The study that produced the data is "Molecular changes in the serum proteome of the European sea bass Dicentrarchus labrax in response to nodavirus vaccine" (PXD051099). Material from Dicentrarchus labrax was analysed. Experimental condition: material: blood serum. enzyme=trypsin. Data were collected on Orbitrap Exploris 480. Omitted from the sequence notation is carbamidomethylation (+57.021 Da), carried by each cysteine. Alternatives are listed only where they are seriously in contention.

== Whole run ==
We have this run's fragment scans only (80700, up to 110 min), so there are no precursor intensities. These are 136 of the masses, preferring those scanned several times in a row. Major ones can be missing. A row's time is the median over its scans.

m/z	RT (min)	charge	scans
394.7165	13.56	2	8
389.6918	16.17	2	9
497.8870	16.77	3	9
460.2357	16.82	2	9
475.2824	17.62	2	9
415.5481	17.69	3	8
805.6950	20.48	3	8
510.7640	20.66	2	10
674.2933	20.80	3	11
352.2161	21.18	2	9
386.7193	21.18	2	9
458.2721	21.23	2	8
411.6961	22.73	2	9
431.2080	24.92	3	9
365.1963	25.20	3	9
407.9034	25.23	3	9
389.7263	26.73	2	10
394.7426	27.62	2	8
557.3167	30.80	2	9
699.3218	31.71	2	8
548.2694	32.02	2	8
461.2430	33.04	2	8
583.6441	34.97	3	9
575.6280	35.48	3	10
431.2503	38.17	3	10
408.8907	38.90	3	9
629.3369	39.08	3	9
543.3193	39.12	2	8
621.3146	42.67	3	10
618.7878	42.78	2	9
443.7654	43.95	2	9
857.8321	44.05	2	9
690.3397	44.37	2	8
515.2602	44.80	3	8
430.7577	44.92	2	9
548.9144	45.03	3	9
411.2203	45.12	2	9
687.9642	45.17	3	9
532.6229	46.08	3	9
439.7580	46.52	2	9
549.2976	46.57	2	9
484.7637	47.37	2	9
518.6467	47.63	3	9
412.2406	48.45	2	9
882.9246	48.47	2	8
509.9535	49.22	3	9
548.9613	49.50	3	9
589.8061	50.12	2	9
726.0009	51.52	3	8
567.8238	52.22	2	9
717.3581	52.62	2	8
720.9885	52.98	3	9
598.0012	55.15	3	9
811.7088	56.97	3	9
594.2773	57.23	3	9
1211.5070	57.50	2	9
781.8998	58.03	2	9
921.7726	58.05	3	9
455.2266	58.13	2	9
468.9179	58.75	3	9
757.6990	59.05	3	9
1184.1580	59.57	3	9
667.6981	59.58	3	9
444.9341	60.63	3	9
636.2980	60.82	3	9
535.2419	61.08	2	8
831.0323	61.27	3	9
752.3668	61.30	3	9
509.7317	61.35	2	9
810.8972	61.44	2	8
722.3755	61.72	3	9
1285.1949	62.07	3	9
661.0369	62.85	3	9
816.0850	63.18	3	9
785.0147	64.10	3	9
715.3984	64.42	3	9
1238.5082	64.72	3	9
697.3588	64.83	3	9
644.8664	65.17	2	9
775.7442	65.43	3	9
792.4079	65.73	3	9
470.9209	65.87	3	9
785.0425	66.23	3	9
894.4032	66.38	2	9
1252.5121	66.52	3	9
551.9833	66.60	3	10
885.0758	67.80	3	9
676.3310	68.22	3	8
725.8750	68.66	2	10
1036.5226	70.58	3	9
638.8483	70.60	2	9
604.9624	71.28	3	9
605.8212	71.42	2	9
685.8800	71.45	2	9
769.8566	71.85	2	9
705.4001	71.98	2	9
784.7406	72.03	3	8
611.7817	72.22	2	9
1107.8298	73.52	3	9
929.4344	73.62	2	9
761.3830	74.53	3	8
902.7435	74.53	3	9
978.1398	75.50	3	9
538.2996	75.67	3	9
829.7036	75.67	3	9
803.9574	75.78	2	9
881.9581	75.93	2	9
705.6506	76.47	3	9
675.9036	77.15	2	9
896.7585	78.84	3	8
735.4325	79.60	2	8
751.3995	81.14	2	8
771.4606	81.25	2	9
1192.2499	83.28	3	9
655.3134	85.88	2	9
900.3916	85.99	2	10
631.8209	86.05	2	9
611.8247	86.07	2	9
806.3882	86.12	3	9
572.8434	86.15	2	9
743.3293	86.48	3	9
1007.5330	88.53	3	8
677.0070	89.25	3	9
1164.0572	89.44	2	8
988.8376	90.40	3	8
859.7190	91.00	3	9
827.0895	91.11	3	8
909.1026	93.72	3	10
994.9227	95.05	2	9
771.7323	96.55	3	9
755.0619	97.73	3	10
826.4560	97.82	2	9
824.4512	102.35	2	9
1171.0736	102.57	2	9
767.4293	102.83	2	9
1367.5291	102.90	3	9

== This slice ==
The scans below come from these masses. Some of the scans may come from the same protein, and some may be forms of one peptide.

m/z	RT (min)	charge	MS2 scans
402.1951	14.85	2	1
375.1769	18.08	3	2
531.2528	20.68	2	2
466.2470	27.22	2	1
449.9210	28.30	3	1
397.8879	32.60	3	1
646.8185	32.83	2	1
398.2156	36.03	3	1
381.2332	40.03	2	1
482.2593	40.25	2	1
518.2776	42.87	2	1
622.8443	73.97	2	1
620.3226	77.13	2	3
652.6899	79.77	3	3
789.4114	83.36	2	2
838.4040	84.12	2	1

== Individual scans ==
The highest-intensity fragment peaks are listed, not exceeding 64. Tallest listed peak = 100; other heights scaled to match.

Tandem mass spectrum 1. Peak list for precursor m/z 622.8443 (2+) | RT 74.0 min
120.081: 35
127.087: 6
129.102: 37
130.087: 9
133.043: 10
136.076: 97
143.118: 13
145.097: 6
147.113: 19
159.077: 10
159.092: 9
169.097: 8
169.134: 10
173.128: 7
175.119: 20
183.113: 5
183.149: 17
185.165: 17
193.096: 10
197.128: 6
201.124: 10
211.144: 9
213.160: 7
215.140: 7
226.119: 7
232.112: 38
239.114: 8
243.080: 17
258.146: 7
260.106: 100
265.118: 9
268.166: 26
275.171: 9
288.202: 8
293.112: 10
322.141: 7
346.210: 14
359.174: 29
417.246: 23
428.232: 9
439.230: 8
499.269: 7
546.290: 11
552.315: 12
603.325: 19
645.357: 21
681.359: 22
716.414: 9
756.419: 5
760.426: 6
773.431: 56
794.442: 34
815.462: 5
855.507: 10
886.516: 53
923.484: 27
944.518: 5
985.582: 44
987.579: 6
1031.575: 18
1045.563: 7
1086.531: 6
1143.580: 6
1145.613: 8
Fragment annotation:
y1 +K	147.113
y2 +Q	275.171
y3 +A	346.210
y4 +A	417.246
y5 +W	603.325
y6 +L	716.414
y7 +G	773.431
y8 +L	886.516
y9 +V	985.582
y10 +C	1145.613
b2 +VC	260.106
b3 +V	359.174
y1-H2O	129.102
y1-NH3	130.087
y2-NH3	258.146
a2	232.112
internal-VL-CO	185.165
internal-VL	213.160
internal-GLWA	428.232
imm. C(cam)	133.043
imm. W	159.092
Plausible peptides:
#1 VCVLGLWAAQK (99%)
From: Zgc:152830 (zgc:152830, A0A8C4IL49)

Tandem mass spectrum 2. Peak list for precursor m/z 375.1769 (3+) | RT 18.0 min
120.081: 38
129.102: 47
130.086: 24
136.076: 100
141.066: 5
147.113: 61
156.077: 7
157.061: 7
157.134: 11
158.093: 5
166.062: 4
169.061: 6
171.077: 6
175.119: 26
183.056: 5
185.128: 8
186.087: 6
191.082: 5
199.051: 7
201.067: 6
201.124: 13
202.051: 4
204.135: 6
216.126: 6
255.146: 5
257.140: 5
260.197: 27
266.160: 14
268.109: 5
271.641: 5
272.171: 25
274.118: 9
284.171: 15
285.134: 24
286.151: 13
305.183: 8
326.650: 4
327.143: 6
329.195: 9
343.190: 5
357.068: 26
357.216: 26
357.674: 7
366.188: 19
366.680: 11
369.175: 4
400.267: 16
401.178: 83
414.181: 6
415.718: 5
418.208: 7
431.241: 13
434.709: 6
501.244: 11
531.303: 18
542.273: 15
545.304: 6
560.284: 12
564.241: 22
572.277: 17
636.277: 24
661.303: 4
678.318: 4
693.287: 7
Fragment annotation:
y1 +K	147.113
y2 +H	284.171
y3 +F	431.241
y3(2+)	216.126
y4 +E	560.284
b2 +RE	286.151
b3 +D	401.178
b4 +Y	564.241
b5 +E	693.287
y1-H2O	129.102
y1-NH3	130.086
y2-H2O	266.160
y4-H2O	542.273
y4-H2O(2+)	271.641
precursor-H2O(3+)	369.175
internal-FH-CO	257.140
internal-FH	285.134
internal-EFH	414.181
imm. F	120.081
imm. Y	136.076
Plausible peptides:
#1 REDYEFHK (99%)
From: Zgc:152830 (zgc:152830, A0A8C4IL49)

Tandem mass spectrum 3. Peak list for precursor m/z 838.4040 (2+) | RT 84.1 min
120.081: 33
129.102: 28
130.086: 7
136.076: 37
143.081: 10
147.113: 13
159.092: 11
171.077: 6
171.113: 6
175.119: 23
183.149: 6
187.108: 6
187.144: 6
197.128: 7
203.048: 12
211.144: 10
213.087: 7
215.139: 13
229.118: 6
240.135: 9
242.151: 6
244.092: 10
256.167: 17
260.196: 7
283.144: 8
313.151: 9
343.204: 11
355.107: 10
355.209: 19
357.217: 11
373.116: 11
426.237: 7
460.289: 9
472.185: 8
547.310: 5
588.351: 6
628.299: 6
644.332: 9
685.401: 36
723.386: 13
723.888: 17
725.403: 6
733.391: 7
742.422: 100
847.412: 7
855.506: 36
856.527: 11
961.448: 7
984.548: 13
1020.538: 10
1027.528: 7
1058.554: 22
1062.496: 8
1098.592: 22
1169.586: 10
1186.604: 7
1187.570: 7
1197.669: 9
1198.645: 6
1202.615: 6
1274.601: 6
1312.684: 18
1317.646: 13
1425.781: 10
Fragment annotation:
y1 +K	147.113
y2 +I	260.196
y5 +TAD	547.310
y6 +W	733.391
y9 +PVE	1058.554
y10 +Q	1186.604
b1 +(+42.01)-C	203.048
y1-H2O	129.102
y1-NH3	130.086
y3-H2O	357.217
y10-NH3	1169.586
b3-H2O	373.116
b4-H2O	472.185
imm. W	159.092
Plausible peptides:
#1 (+42.01)-CTSVQPVEWTADIK (99%)
From: Zgc:152830 (zgc:152830, A0A8C4IL49)

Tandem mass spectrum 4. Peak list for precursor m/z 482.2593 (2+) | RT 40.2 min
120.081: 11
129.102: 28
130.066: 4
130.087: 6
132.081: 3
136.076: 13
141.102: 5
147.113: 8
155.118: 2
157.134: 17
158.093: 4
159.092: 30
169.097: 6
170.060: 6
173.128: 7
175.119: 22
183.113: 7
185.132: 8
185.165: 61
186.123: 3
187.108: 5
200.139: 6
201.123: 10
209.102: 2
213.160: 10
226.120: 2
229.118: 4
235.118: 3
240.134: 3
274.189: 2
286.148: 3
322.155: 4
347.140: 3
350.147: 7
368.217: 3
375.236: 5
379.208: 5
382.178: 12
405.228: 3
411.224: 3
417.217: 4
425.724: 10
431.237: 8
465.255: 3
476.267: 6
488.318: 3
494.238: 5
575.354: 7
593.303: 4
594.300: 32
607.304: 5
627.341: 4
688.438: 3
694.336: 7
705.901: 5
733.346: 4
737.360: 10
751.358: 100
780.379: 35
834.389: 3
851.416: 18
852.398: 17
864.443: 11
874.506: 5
Fragment annotation:
y1 +R	175.119
y2 +V	274.189
y3 +M	405.228
y4 +A	476.267
y5 +M	607.304
y6 +S	694.336
y7 +G	751.358
y8 +I	864.443
b2 +VI	213.160
y1-NH3	158.093
y7-H2O	733.346
a2	185.165
internal-GSMA	347.140
Plausible peptides:
#1 VIGSMAMVR (99%)
From: Zgc:152830 (zgc:152830, A0A8C4IL49)
Another precursor seems to contribute: LDGSVDFGR (2+, m/z 483.24): b2 229.118, y3 379.208, y4 494.238, y5 593.303, y7 737.360

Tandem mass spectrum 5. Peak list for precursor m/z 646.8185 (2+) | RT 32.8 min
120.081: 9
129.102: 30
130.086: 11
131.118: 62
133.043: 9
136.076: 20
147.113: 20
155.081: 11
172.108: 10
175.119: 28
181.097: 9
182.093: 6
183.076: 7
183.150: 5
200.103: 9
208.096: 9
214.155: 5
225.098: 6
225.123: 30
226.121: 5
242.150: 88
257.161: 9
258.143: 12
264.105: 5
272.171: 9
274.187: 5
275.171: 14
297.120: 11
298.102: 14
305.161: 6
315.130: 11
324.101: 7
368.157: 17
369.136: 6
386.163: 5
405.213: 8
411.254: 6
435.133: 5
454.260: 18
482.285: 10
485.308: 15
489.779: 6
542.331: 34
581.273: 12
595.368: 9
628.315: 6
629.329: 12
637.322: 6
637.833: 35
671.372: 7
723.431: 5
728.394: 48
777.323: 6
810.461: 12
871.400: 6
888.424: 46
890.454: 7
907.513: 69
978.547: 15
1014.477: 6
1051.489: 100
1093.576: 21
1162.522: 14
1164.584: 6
Fragment annotation:
y1 +K	147.113
y2 +Q	275.171
y4 +PI	485.308
y5 +G	542.331
y6 +E	671.372
y7 +G	728.394
y8 +C	888.424
y9 +Y	1051.489
b2 +LQ	242.150
b3 +Y	405.213
y1-H2O	129.102
y1-NH3	130.086
y2-H2O	257.161
y2-NH3	258.143
y8-NH3	871.400
y10-NH3	1162.522
y10-H2O(2+)	581.273
b2-NH3	225.123
a2	214.155
internal-GP	155.081
internal-YC	324.101
imm. C(cam)	133.043
imm. Y	136.076
Plausible peptides:
#1 LQYCGEGPIQK (99%)
From: Zgc:152830 (zgc:152830, A0A8C4IL49)

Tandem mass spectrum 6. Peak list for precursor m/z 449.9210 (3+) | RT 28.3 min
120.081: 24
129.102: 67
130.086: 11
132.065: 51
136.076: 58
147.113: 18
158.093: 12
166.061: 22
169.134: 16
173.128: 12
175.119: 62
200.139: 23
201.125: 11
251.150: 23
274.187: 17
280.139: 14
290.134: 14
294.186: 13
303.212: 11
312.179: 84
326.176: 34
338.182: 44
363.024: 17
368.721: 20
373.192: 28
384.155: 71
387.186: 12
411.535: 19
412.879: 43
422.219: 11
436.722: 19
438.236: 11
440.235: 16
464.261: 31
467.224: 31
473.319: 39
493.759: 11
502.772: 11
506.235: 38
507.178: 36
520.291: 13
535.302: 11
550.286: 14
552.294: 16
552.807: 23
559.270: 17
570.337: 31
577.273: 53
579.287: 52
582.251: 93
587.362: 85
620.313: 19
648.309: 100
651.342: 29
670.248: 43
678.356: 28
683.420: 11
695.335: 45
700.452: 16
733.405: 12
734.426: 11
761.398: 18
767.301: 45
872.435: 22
Fragment annotation:
y1 +R	175.119
y2 +K	303.212
y4 +GI	473.319
y5 +N	587.362
y5(2+)	294.186
y6 +L	700.452
b4	506.235
b5 +A	577.273
b6 +A	648.309
b7 +L	761.398
y1-NH3	158.093
y3-NH3(2+)	200.139
y5-NH3	570.337
y6-NH3	683.420
a6	620.313
imm. F	120.081
Plausible peptides:
#1 RFSDAALNGIKR (99%)
From: Zgc:152830 (zgc:152830, A0A8C4IL49)

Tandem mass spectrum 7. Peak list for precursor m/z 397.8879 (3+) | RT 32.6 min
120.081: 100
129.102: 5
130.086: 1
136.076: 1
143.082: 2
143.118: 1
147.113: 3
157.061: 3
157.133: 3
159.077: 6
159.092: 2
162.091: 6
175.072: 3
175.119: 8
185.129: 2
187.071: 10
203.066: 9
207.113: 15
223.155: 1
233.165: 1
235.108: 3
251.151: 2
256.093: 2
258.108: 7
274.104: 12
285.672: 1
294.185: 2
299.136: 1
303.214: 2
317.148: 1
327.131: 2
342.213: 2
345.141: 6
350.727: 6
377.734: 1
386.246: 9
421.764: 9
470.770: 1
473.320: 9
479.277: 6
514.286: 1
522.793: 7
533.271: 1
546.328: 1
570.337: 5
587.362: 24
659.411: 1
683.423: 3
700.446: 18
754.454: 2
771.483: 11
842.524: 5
Compared with scan 6, the neutral mass is about 156.10 Da lighter. Recurring here: scan 6's y1, y2, y4, y5, y5(2+) and y6.
Fragment annotation:
y1 +R	175.119
y2 +K	303.214
y4 +GI	473.320
y5 +N	587.362
y5(2+)	294.185
y6 +L	700.446
y6(2+)	350.727
y7 +A	771.483
y7(2+)	386.246
y8 +A	842.524
y8(2+)	421.764
y9(2+) +D	479.277
y10(2+) +S	522.793
b2 +FS	235.108
y5-NH3	570.337
y5-NH3(2+)	285.672
y6-NH3	683.423
y6-NH3(2+)	342.213
y7-NH3	754.454
y7-NH3(2+)	377.734
y9-NH3(2+)	470.770
y10-NH3(2+)	514.286
a2	207.113
internal-AA	143.082
internal-AL-CO	157.133
internal-DA-CO	159.077
internal-SD-CO	175.072
internal-AL	185.129
internal-DA	187.071
internal-SD	203.066
internal-SDA-H2O	256.093
internal-DAA	258.108
internal-SDA	274.104
internal-SDAA	345.141
imm. F	120.081
Plausible peptides:
#1 FSDAALNGIKR (99%)
From: Zgc:152830 (zgc:152830, A0A8C4IL49)

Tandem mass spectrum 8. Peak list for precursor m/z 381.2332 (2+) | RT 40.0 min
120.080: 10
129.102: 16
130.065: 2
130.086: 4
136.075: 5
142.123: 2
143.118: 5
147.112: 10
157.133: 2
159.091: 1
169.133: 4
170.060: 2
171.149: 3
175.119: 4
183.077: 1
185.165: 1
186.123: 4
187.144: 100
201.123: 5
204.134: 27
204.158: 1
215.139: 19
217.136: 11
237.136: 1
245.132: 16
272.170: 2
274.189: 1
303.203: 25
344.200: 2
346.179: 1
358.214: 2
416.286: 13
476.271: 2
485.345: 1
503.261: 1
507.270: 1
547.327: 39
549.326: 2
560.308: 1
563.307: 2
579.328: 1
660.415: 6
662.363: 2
Fragment annotation:
y1 +K	147.112
y2 +G	204.134
y3 +V	303.203
y4 +L	416.286
y5 +M	547.327
y6 +L	660.415
b2 +TL	215.139
b3 +M	346.179
y1-H2O	129.102
y1-NH3	130.086
y2-H2O	186.123
a2	187.144
internal-LM-CO	217.136
internal-LM	245.132
internal-MLV	344.200
internal-LML	358.214
Plausible peptides:
#1 TLMLVGK (95%)
From: Zgc:152830 (zgc:152830, A0A8C4IL49)

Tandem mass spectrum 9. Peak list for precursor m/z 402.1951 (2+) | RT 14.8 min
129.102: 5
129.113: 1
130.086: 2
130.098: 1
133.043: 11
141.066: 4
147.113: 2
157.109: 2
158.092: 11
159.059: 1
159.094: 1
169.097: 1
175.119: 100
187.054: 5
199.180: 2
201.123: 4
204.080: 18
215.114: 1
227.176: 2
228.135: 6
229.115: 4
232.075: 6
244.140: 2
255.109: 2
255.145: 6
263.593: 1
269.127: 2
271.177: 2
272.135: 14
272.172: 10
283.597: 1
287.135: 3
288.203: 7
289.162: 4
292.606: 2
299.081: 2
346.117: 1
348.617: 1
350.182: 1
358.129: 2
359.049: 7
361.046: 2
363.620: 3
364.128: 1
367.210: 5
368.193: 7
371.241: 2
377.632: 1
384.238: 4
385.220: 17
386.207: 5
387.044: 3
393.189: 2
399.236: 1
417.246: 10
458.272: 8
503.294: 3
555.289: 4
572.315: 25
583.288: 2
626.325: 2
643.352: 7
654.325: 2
Fragment annotation:
y1 +R	175.119
y2 +P	272.172
y3 +V	371.241
y4 +S	458.272
y5 +N	572.315
y6 +A	643.352
b2 +CA	232.075
b3 +N	346.117
y1-H2O	157.109
y1-NH3	158.092
y2-NH3	255.145
y5-NH3	555.289
y6-NH3	626.325
a1	133.043
a2	204.080
precursor-H2O(2+)	393.189
imm. R	129.113
y1-NH3 iso1	159.094
Plausible peptides:
#1 CANSVPR (99%)
From: Zgc:152830 (zgc:152830, A0A8C4IL49)

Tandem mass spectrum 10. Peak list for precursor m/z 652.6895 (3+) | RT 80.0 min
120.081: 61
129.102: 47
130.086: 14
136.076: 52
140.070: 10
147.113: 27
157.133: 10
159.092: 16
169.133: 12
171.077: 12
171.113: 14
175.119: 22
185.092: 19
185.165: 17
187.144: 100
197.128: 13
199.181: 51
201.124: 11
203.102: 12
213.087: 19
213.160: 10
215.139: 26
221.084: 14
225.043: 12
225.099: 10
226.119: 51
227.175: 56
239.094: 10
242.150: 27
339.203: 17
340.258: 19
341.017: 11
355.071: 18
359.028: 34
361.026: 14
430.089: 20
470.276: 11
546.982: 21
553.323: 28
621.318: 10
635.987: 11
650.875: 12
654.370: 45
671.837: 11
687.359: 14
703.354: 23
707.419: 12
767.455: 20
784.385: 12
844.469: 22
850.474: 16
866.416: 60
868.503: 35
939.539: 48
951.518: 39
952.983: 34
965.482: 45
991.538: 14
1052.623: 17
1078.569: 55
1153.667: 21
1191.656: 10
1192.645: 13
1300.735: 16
Fragment annotation:
y1 +R	175.119
y5	553.323
y6 +T	654.370
y7 +L	767.455
y8 +T	868.503
y9 +A	939.539
y9(2+)	470.276
y10 +I	1052.623
y11 +T	1153.667
y12 +F	1300.735
y12(2+)	650.875
y13(2+) +L	707.419
y15(3+) +PQ	546.982
b2-H2O	213.087
a2	203.102
internal-PQL	339.203
imm. F	120.081
Plausible peptides:
#1 ETSPQLFTIATLTGHAIR (99%)
From: Zgc:152830 (zgc:152830, A0A8C4IL49)

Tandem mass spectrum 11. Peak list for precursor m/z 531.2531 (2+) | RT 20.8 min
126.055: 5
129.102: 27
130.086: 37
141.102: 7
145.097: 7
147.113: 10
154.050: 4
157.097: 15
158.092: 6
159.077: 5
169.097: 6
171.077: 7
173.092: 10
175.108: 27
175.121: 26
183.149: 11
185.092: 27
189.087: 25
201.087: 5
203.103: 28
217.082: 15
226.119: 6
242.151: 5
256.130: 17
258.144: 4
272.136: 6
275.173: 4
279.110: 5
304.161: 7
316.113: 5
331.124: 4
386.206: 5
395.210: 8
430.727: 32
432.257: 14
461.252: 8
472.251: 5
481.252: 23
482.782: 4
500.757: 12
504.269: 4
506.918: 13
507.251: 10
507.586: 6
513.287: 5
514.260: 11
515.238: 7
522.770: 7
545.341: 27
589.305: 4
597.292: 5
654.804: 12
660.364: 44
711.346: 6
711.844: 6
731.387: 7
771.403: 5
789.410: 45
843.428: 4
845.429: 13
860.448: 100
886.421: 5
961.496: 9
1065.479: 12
Fragment annotation:
y1 +K	147.113
y2 +Q	275.173
y3 +W	461.252
y4 +Q	589.305
y6 +AA	731.387
y7 +N	845.429
b2 +SE	217.082
b3 +N	331.124
y1-H2O	129.102
y1-NH3	130.086
y2-NH3	258.144
a2	189.087
Plausible peptides:
#1 SENAAQWQK (99%)
From: Zgc:152830 (zgc:152830, A0A8C4IL49)

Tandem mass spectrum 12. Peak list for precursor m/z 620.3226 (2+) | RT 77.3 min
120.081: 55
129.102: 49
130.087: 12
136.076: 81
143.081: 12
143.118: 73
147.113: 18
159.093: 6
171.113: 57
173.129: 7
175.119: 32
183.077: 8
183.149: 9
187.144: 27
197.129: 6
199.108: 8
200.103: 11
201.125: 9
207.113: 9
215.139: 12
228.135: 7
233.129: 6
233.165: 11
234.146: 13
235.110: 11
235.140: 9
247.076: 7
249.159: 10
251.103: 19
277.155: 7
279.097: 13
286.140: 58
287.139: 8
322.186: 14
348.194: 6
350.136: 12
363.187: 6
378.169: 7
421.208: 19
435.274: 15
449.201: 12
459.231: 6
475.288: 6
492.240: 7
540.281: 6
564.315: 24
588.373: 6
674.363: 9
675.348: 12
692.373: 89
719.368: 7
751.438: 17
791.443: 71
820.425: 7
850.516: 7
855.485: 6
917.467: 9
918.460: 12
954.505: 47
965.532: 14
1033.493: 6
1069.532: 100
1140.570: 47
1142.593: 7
Fragment annotation:
y1 +R	175.119
y2 +F	322.186
y3 +L	435.274
y4 +E	564.315
y5 +Q	692.373
y6 +V	791.443
y7 +Y	954.505
y8 +D	1069.532
y9 +A	1140.570
b2 +VA	171.113
b3 +D	286.140
b4 +Y	449.201
b8	918.460
y5-H2O	674.363
y5-NH3	675.348
a2	143.118
a4	421.208
internal-VQ	228.135
internal-DY-CO	251.103
internal-DY	279.097
internal-ADY	350.136
internal-DYV	378.169
imm. F	120.081
imm. Y	136.076
Plausible peptides:
#1 VADYVQELFR (99%)
From: Zgc:152830 (zgc:152830, A0A8C4IL49)

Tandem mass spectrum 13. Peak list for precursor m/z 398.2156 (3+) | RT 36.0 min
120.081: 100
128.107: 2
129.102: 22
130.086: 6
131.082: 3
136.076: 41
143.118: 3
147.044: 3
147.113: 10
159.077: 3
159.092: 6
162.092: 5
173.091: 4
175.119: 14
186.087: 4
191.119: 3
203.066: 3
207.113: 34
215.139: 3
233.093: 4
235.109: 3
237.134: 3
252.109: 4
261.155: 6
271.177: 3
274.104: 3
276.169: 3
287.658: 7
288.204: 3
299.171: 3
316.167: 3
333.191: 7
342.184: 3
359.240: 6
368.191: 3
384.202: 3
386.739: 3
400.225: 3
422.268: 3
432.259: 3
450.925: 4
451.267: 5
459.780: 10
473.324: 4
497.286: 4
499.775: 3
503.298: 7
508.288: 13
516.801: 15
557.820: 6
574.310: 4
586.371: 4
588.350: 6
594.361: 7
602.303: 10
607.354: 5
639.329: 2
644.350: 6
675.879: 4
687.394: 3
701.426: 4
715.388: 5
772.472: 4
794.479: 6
Compared with scan 7, the neutral mass is about 0.98 Da heavier. Recurring here: that scan's b2, y1 and y4. Moved by the same mass, divided by the ion's charge: scan 7's y5 to 588.350, y7 to 772.472, y7(2+) to 386.739.
Fragment annotation:
y1 +R	175.119
y4 +GIK	473.324
y5 +N(+0.98)	588.350
y7 +AL	772.472
y7(2+)	386.739
b2 +FS	235.109
a2	207.113
internal-SDA	274.104
imm. F	120.081
Plausible peptides:
#1 FSDAALN(+0.98)GIKR (65%)
#2 something else (35%)
From: Zgc:152830 (zgc:152830, A0A8C4IL49), if the peptide is right

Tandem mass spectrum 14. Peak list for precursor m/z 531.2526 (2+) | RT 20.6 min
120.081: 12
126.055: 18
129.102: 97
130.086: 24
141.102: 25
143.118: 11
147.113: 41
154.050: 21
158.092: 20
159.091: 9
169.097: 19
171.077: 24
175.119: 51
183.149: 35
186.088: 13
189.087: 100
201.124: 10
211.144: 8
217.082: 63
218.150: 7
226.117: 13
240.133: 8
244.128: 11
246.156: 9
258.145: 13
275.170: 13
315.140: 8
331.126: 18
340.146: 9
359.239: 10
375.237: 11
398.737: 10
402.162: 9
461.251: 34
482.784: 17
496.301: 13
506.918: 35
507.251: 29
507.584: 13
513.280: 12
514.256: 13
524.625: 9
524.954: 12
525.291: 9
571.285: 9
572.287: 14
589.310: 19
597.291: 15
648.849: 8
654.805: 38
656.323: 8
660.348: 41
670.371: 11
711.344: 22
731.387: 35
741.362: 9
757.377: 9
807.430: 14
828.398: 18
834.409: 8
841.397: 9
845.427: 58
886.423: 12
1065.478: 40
The same precursor as scan 11 and at about the same time. Recurring here: scan 11's b2, b3, y1, y2, y3, y4, y6 and y7.
Fragment annotation:
y1 +K	147.113
y2 +Q	275.170
y3 +W	461.251
y4 +Q	589.310
y5 +A	660.348
y6 +A	731.387
y7 +N	845.427
b2 +SE	217.082
b3 +N	331.126
b4 +A	402.162
y1-H2O	129.102
y1-NH3	130.086
y2-NH3	258.145
y4-NH3	572.287
y7-NH3	828.398
a2	189.087
imm. W	159.091
Plausible peptides:
#1 SENAAQWQK (99%)
From: Zgc:152830 (zgc:152830, A0A8C4IL49)

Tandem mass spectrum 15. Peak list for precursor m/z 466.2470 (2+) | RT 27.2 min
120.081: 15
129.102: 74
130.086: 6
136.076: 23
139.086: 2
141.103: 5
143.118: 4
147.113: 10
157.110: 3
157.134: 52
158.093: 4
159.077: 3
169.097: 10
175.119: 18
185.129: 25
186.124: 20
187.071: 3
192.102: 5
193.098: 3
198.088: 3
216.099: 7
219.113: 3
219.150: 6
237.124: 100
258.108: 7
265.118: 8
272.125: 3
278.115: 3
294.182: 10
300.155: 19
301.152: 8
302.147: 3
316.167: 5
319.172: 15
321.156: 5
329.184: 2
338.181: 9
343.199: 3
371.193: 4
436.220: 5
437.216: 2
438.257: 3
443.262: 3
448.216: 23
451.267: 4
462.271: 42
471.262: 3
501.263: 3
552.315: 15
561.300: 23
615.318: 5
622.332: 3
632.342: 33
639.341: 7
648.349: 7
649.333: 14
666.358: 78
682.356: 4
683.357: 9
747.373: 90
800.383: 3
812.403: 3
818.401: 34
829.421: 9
Fragment annotation:
y1 +R	175.119
y3 +SG	319.172
y4 +E	448.216
y5 +L	561.300
y6 +A	632.342
y8 +AD	818.401
b2 +LA	185.129
b3 +D	300.155
b4 +A	371.193
y1-H2O	157.110
y1-NH3	158.093
y3-NH3	302.147
y4-NH3(2+)	216.099
a2	157.134
a4	343.199
internal-ADA	258.108
Plausible peptides:
#1 LADALESGR (99%)
From: Zgc:152830 (zgc:152830, A0A8C4IL49)
Another precursor seems to contribute: TYNTIYR (2+, m/z 465.74): b2 265.118, y2 338.181, y3 451.267, y4 552.315, y5 666.358, y6 829.421

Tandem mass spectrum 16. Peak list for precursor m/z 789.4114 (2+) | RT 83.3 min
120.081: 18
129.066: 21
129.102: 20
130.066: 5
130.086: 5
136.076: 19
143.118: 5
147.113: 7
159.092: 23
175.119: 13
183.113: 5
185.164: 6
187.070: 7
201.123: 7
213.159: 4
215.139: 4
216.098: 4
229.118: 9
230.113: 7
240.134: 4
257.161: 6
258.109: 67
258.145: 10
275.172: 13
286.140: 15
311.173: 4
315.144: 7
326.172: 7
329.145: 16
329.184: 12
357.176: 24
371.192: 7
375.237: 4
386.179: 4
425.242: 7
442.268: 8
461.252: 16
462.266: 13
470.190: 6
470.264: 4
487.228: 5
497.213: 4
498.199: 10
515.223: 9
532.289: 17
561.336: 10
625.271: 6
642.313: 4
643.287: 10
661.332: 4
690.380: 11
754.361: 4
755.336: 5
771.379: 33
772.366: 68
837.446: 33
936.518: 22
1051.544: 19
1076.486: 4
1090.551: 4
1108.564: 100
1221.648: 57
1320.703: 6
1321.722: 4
Fragment annotation:
y1 +R	175.119
y3 +SI	375.237
y4 +S	462.266
y5 +V	561.336
y6 +E	690.380
y7 +F	837.446
y8 +V	936.518
y9 +D	1051.544
y10 +G	1108.564
y11 +L	1221.648
y12 +V	1320.703
b2 +AG	129.066
b3 +E	258.109
b4 +V	357.176
b5 +L	470.264
b7 +GD	642.313
y10-H2O	1090.551
a3	230.113
a4	329.184
a5	442.268
internal-SI-H2O	183.113
internal-VL-CO	185.164
internal-GE	187.070
internal-SI	201.123
internal-VL	213.159
internal-EV	229.118
internal-GEV	286.140
imm. F	120.081
Plausible peptides:
#1 AGEVLGDVFEVSSIR (99%)
From: Zgc:152830 (zgc:152830, A0A8C4IL49)

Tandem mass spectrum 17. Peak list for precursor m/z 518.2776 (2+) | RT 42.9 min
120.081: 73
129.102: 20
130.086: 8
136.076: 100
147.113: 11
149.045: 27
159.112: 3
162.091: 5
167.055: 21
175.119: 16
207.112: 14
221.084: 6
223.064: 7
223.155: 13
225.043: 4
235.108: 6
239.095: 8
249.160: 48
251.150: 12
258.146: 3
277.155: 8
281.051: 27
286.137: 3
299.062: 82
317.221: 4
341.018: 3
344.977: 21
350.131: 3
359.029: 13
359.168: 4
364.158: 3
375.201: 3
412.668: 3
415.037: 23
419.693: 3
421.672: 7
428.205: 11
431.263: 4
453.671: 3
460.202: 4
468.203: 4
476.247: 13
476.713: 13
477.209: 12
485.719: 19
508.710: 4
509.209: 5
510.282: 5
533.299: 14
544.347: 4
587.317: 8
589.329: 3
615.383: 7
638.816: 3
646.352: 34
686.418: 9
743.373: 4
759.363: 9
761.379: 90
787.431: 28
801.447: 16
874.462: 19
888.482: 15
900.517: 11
Relative to scan 7, the neutral mass is about 156.10 Da lighter. Shared peaks include that scan's b2. Shifted by that mass: that scan's y2 to 147.113 (y1 here), y4 to 317.221 (y3 here), y5 to 431.263 (y4 here), y6 to 544.347 (y5 here), y7 to 615.383 (y6 here).
Fragment annotation:
y1 +K	147.113
y3 +GI	317.221
y4 +N	431.263
y5 +L	544.347
y6 +A	615.383
y7 +A	686.418
y8 +D	801.447
y9 +S	888.482
b2 +FS	235.108
b3 +D	350.131
y1-H2O	129.102
y1-NH3	130.086
a2	207.112
imm. F	120.081
Plausible peptides:
#1 FSDAALNGIK (99%)
From: Zgc:152830 (zgc:152830, A0A8C4IL49)
Another precursor seems to contribute: YLDGLTAER (2+, m/z 519.27): y1 175.119, b2 277.155, y3 375.201, y4 476.247, y5 589.329, y6 646.352, y7 761.379, y8 874.462

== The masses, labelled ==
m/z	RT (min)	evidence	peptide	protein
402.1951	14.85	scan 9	CANSVPR	Zgc:152830 (A0A8C4IL49)
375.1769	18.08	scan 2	REDYEFHK	Zgc:152830 (A0A8C4IL49)
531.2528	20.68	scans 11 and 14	SENAAQWQK	Zgc:152830 (A0A8C4IL49)
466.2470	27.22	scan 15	LADALESGR	Zgc:152830 (A0A8C4IL49)
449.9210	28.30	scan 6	RFSDAALNGIKR	Zgc:152830 (A0A8C4IL49)
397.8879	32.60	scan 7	FSDAALNGIKR	Zgc:152830 (A0A8C4IL49)
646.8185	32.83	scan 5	LQYCGEGPIQK	Zgc:152830 (A0A8C4IL49)
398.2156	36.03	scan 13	FSDAALN(+0.98)GIKR (uncertain)	Zgc:152830 (A0A8C4IL49), if the peptide is right
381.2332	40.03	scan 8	TLMLVGK	Zgc:152830 (A0A8C4IL49)
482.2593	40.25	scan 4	VIGSMAMVR	Zgc:152830 (A0A8C4IL49)
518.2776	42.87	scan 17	FSDAALNGIK	Zgc:152830 (A0A8C4IL49)
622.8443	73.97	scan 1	VCVLGLWAAQK	Zgc:152830 (A0A8C4IL49)
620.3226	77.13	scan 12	VADYVQELFR	Zgc:152830 (A0A8C4IL49)
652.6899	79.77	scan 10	ETSPQLFTIATLTGHAIR	Zgc:152830 (A0A8C4IL49)
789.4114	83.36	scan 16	AGEVLGDVFEVSSIR	Zgc:152830 (A0A8C4IL49)
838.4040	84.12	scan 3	(+42.01)-CTSVQPVEWTADIK	Zgc:152830 (A0A8C4IL49)

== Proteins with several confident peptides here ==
- Scans 1, 2, 3, 4, 5, 6, 7, 8, 9, 10, 11, 12, 14, 15, 16 and 17: 15 peptides of Zgc:152830 (zgc:152830, A0A8C4IL49). These scans cover residues 2-15, 87-98, 150-160, 169-177, 196-205, 233-239, 247-264, 311-319, 368-385 and 403-434 of its 517 residues. Scan 13 may belong here too.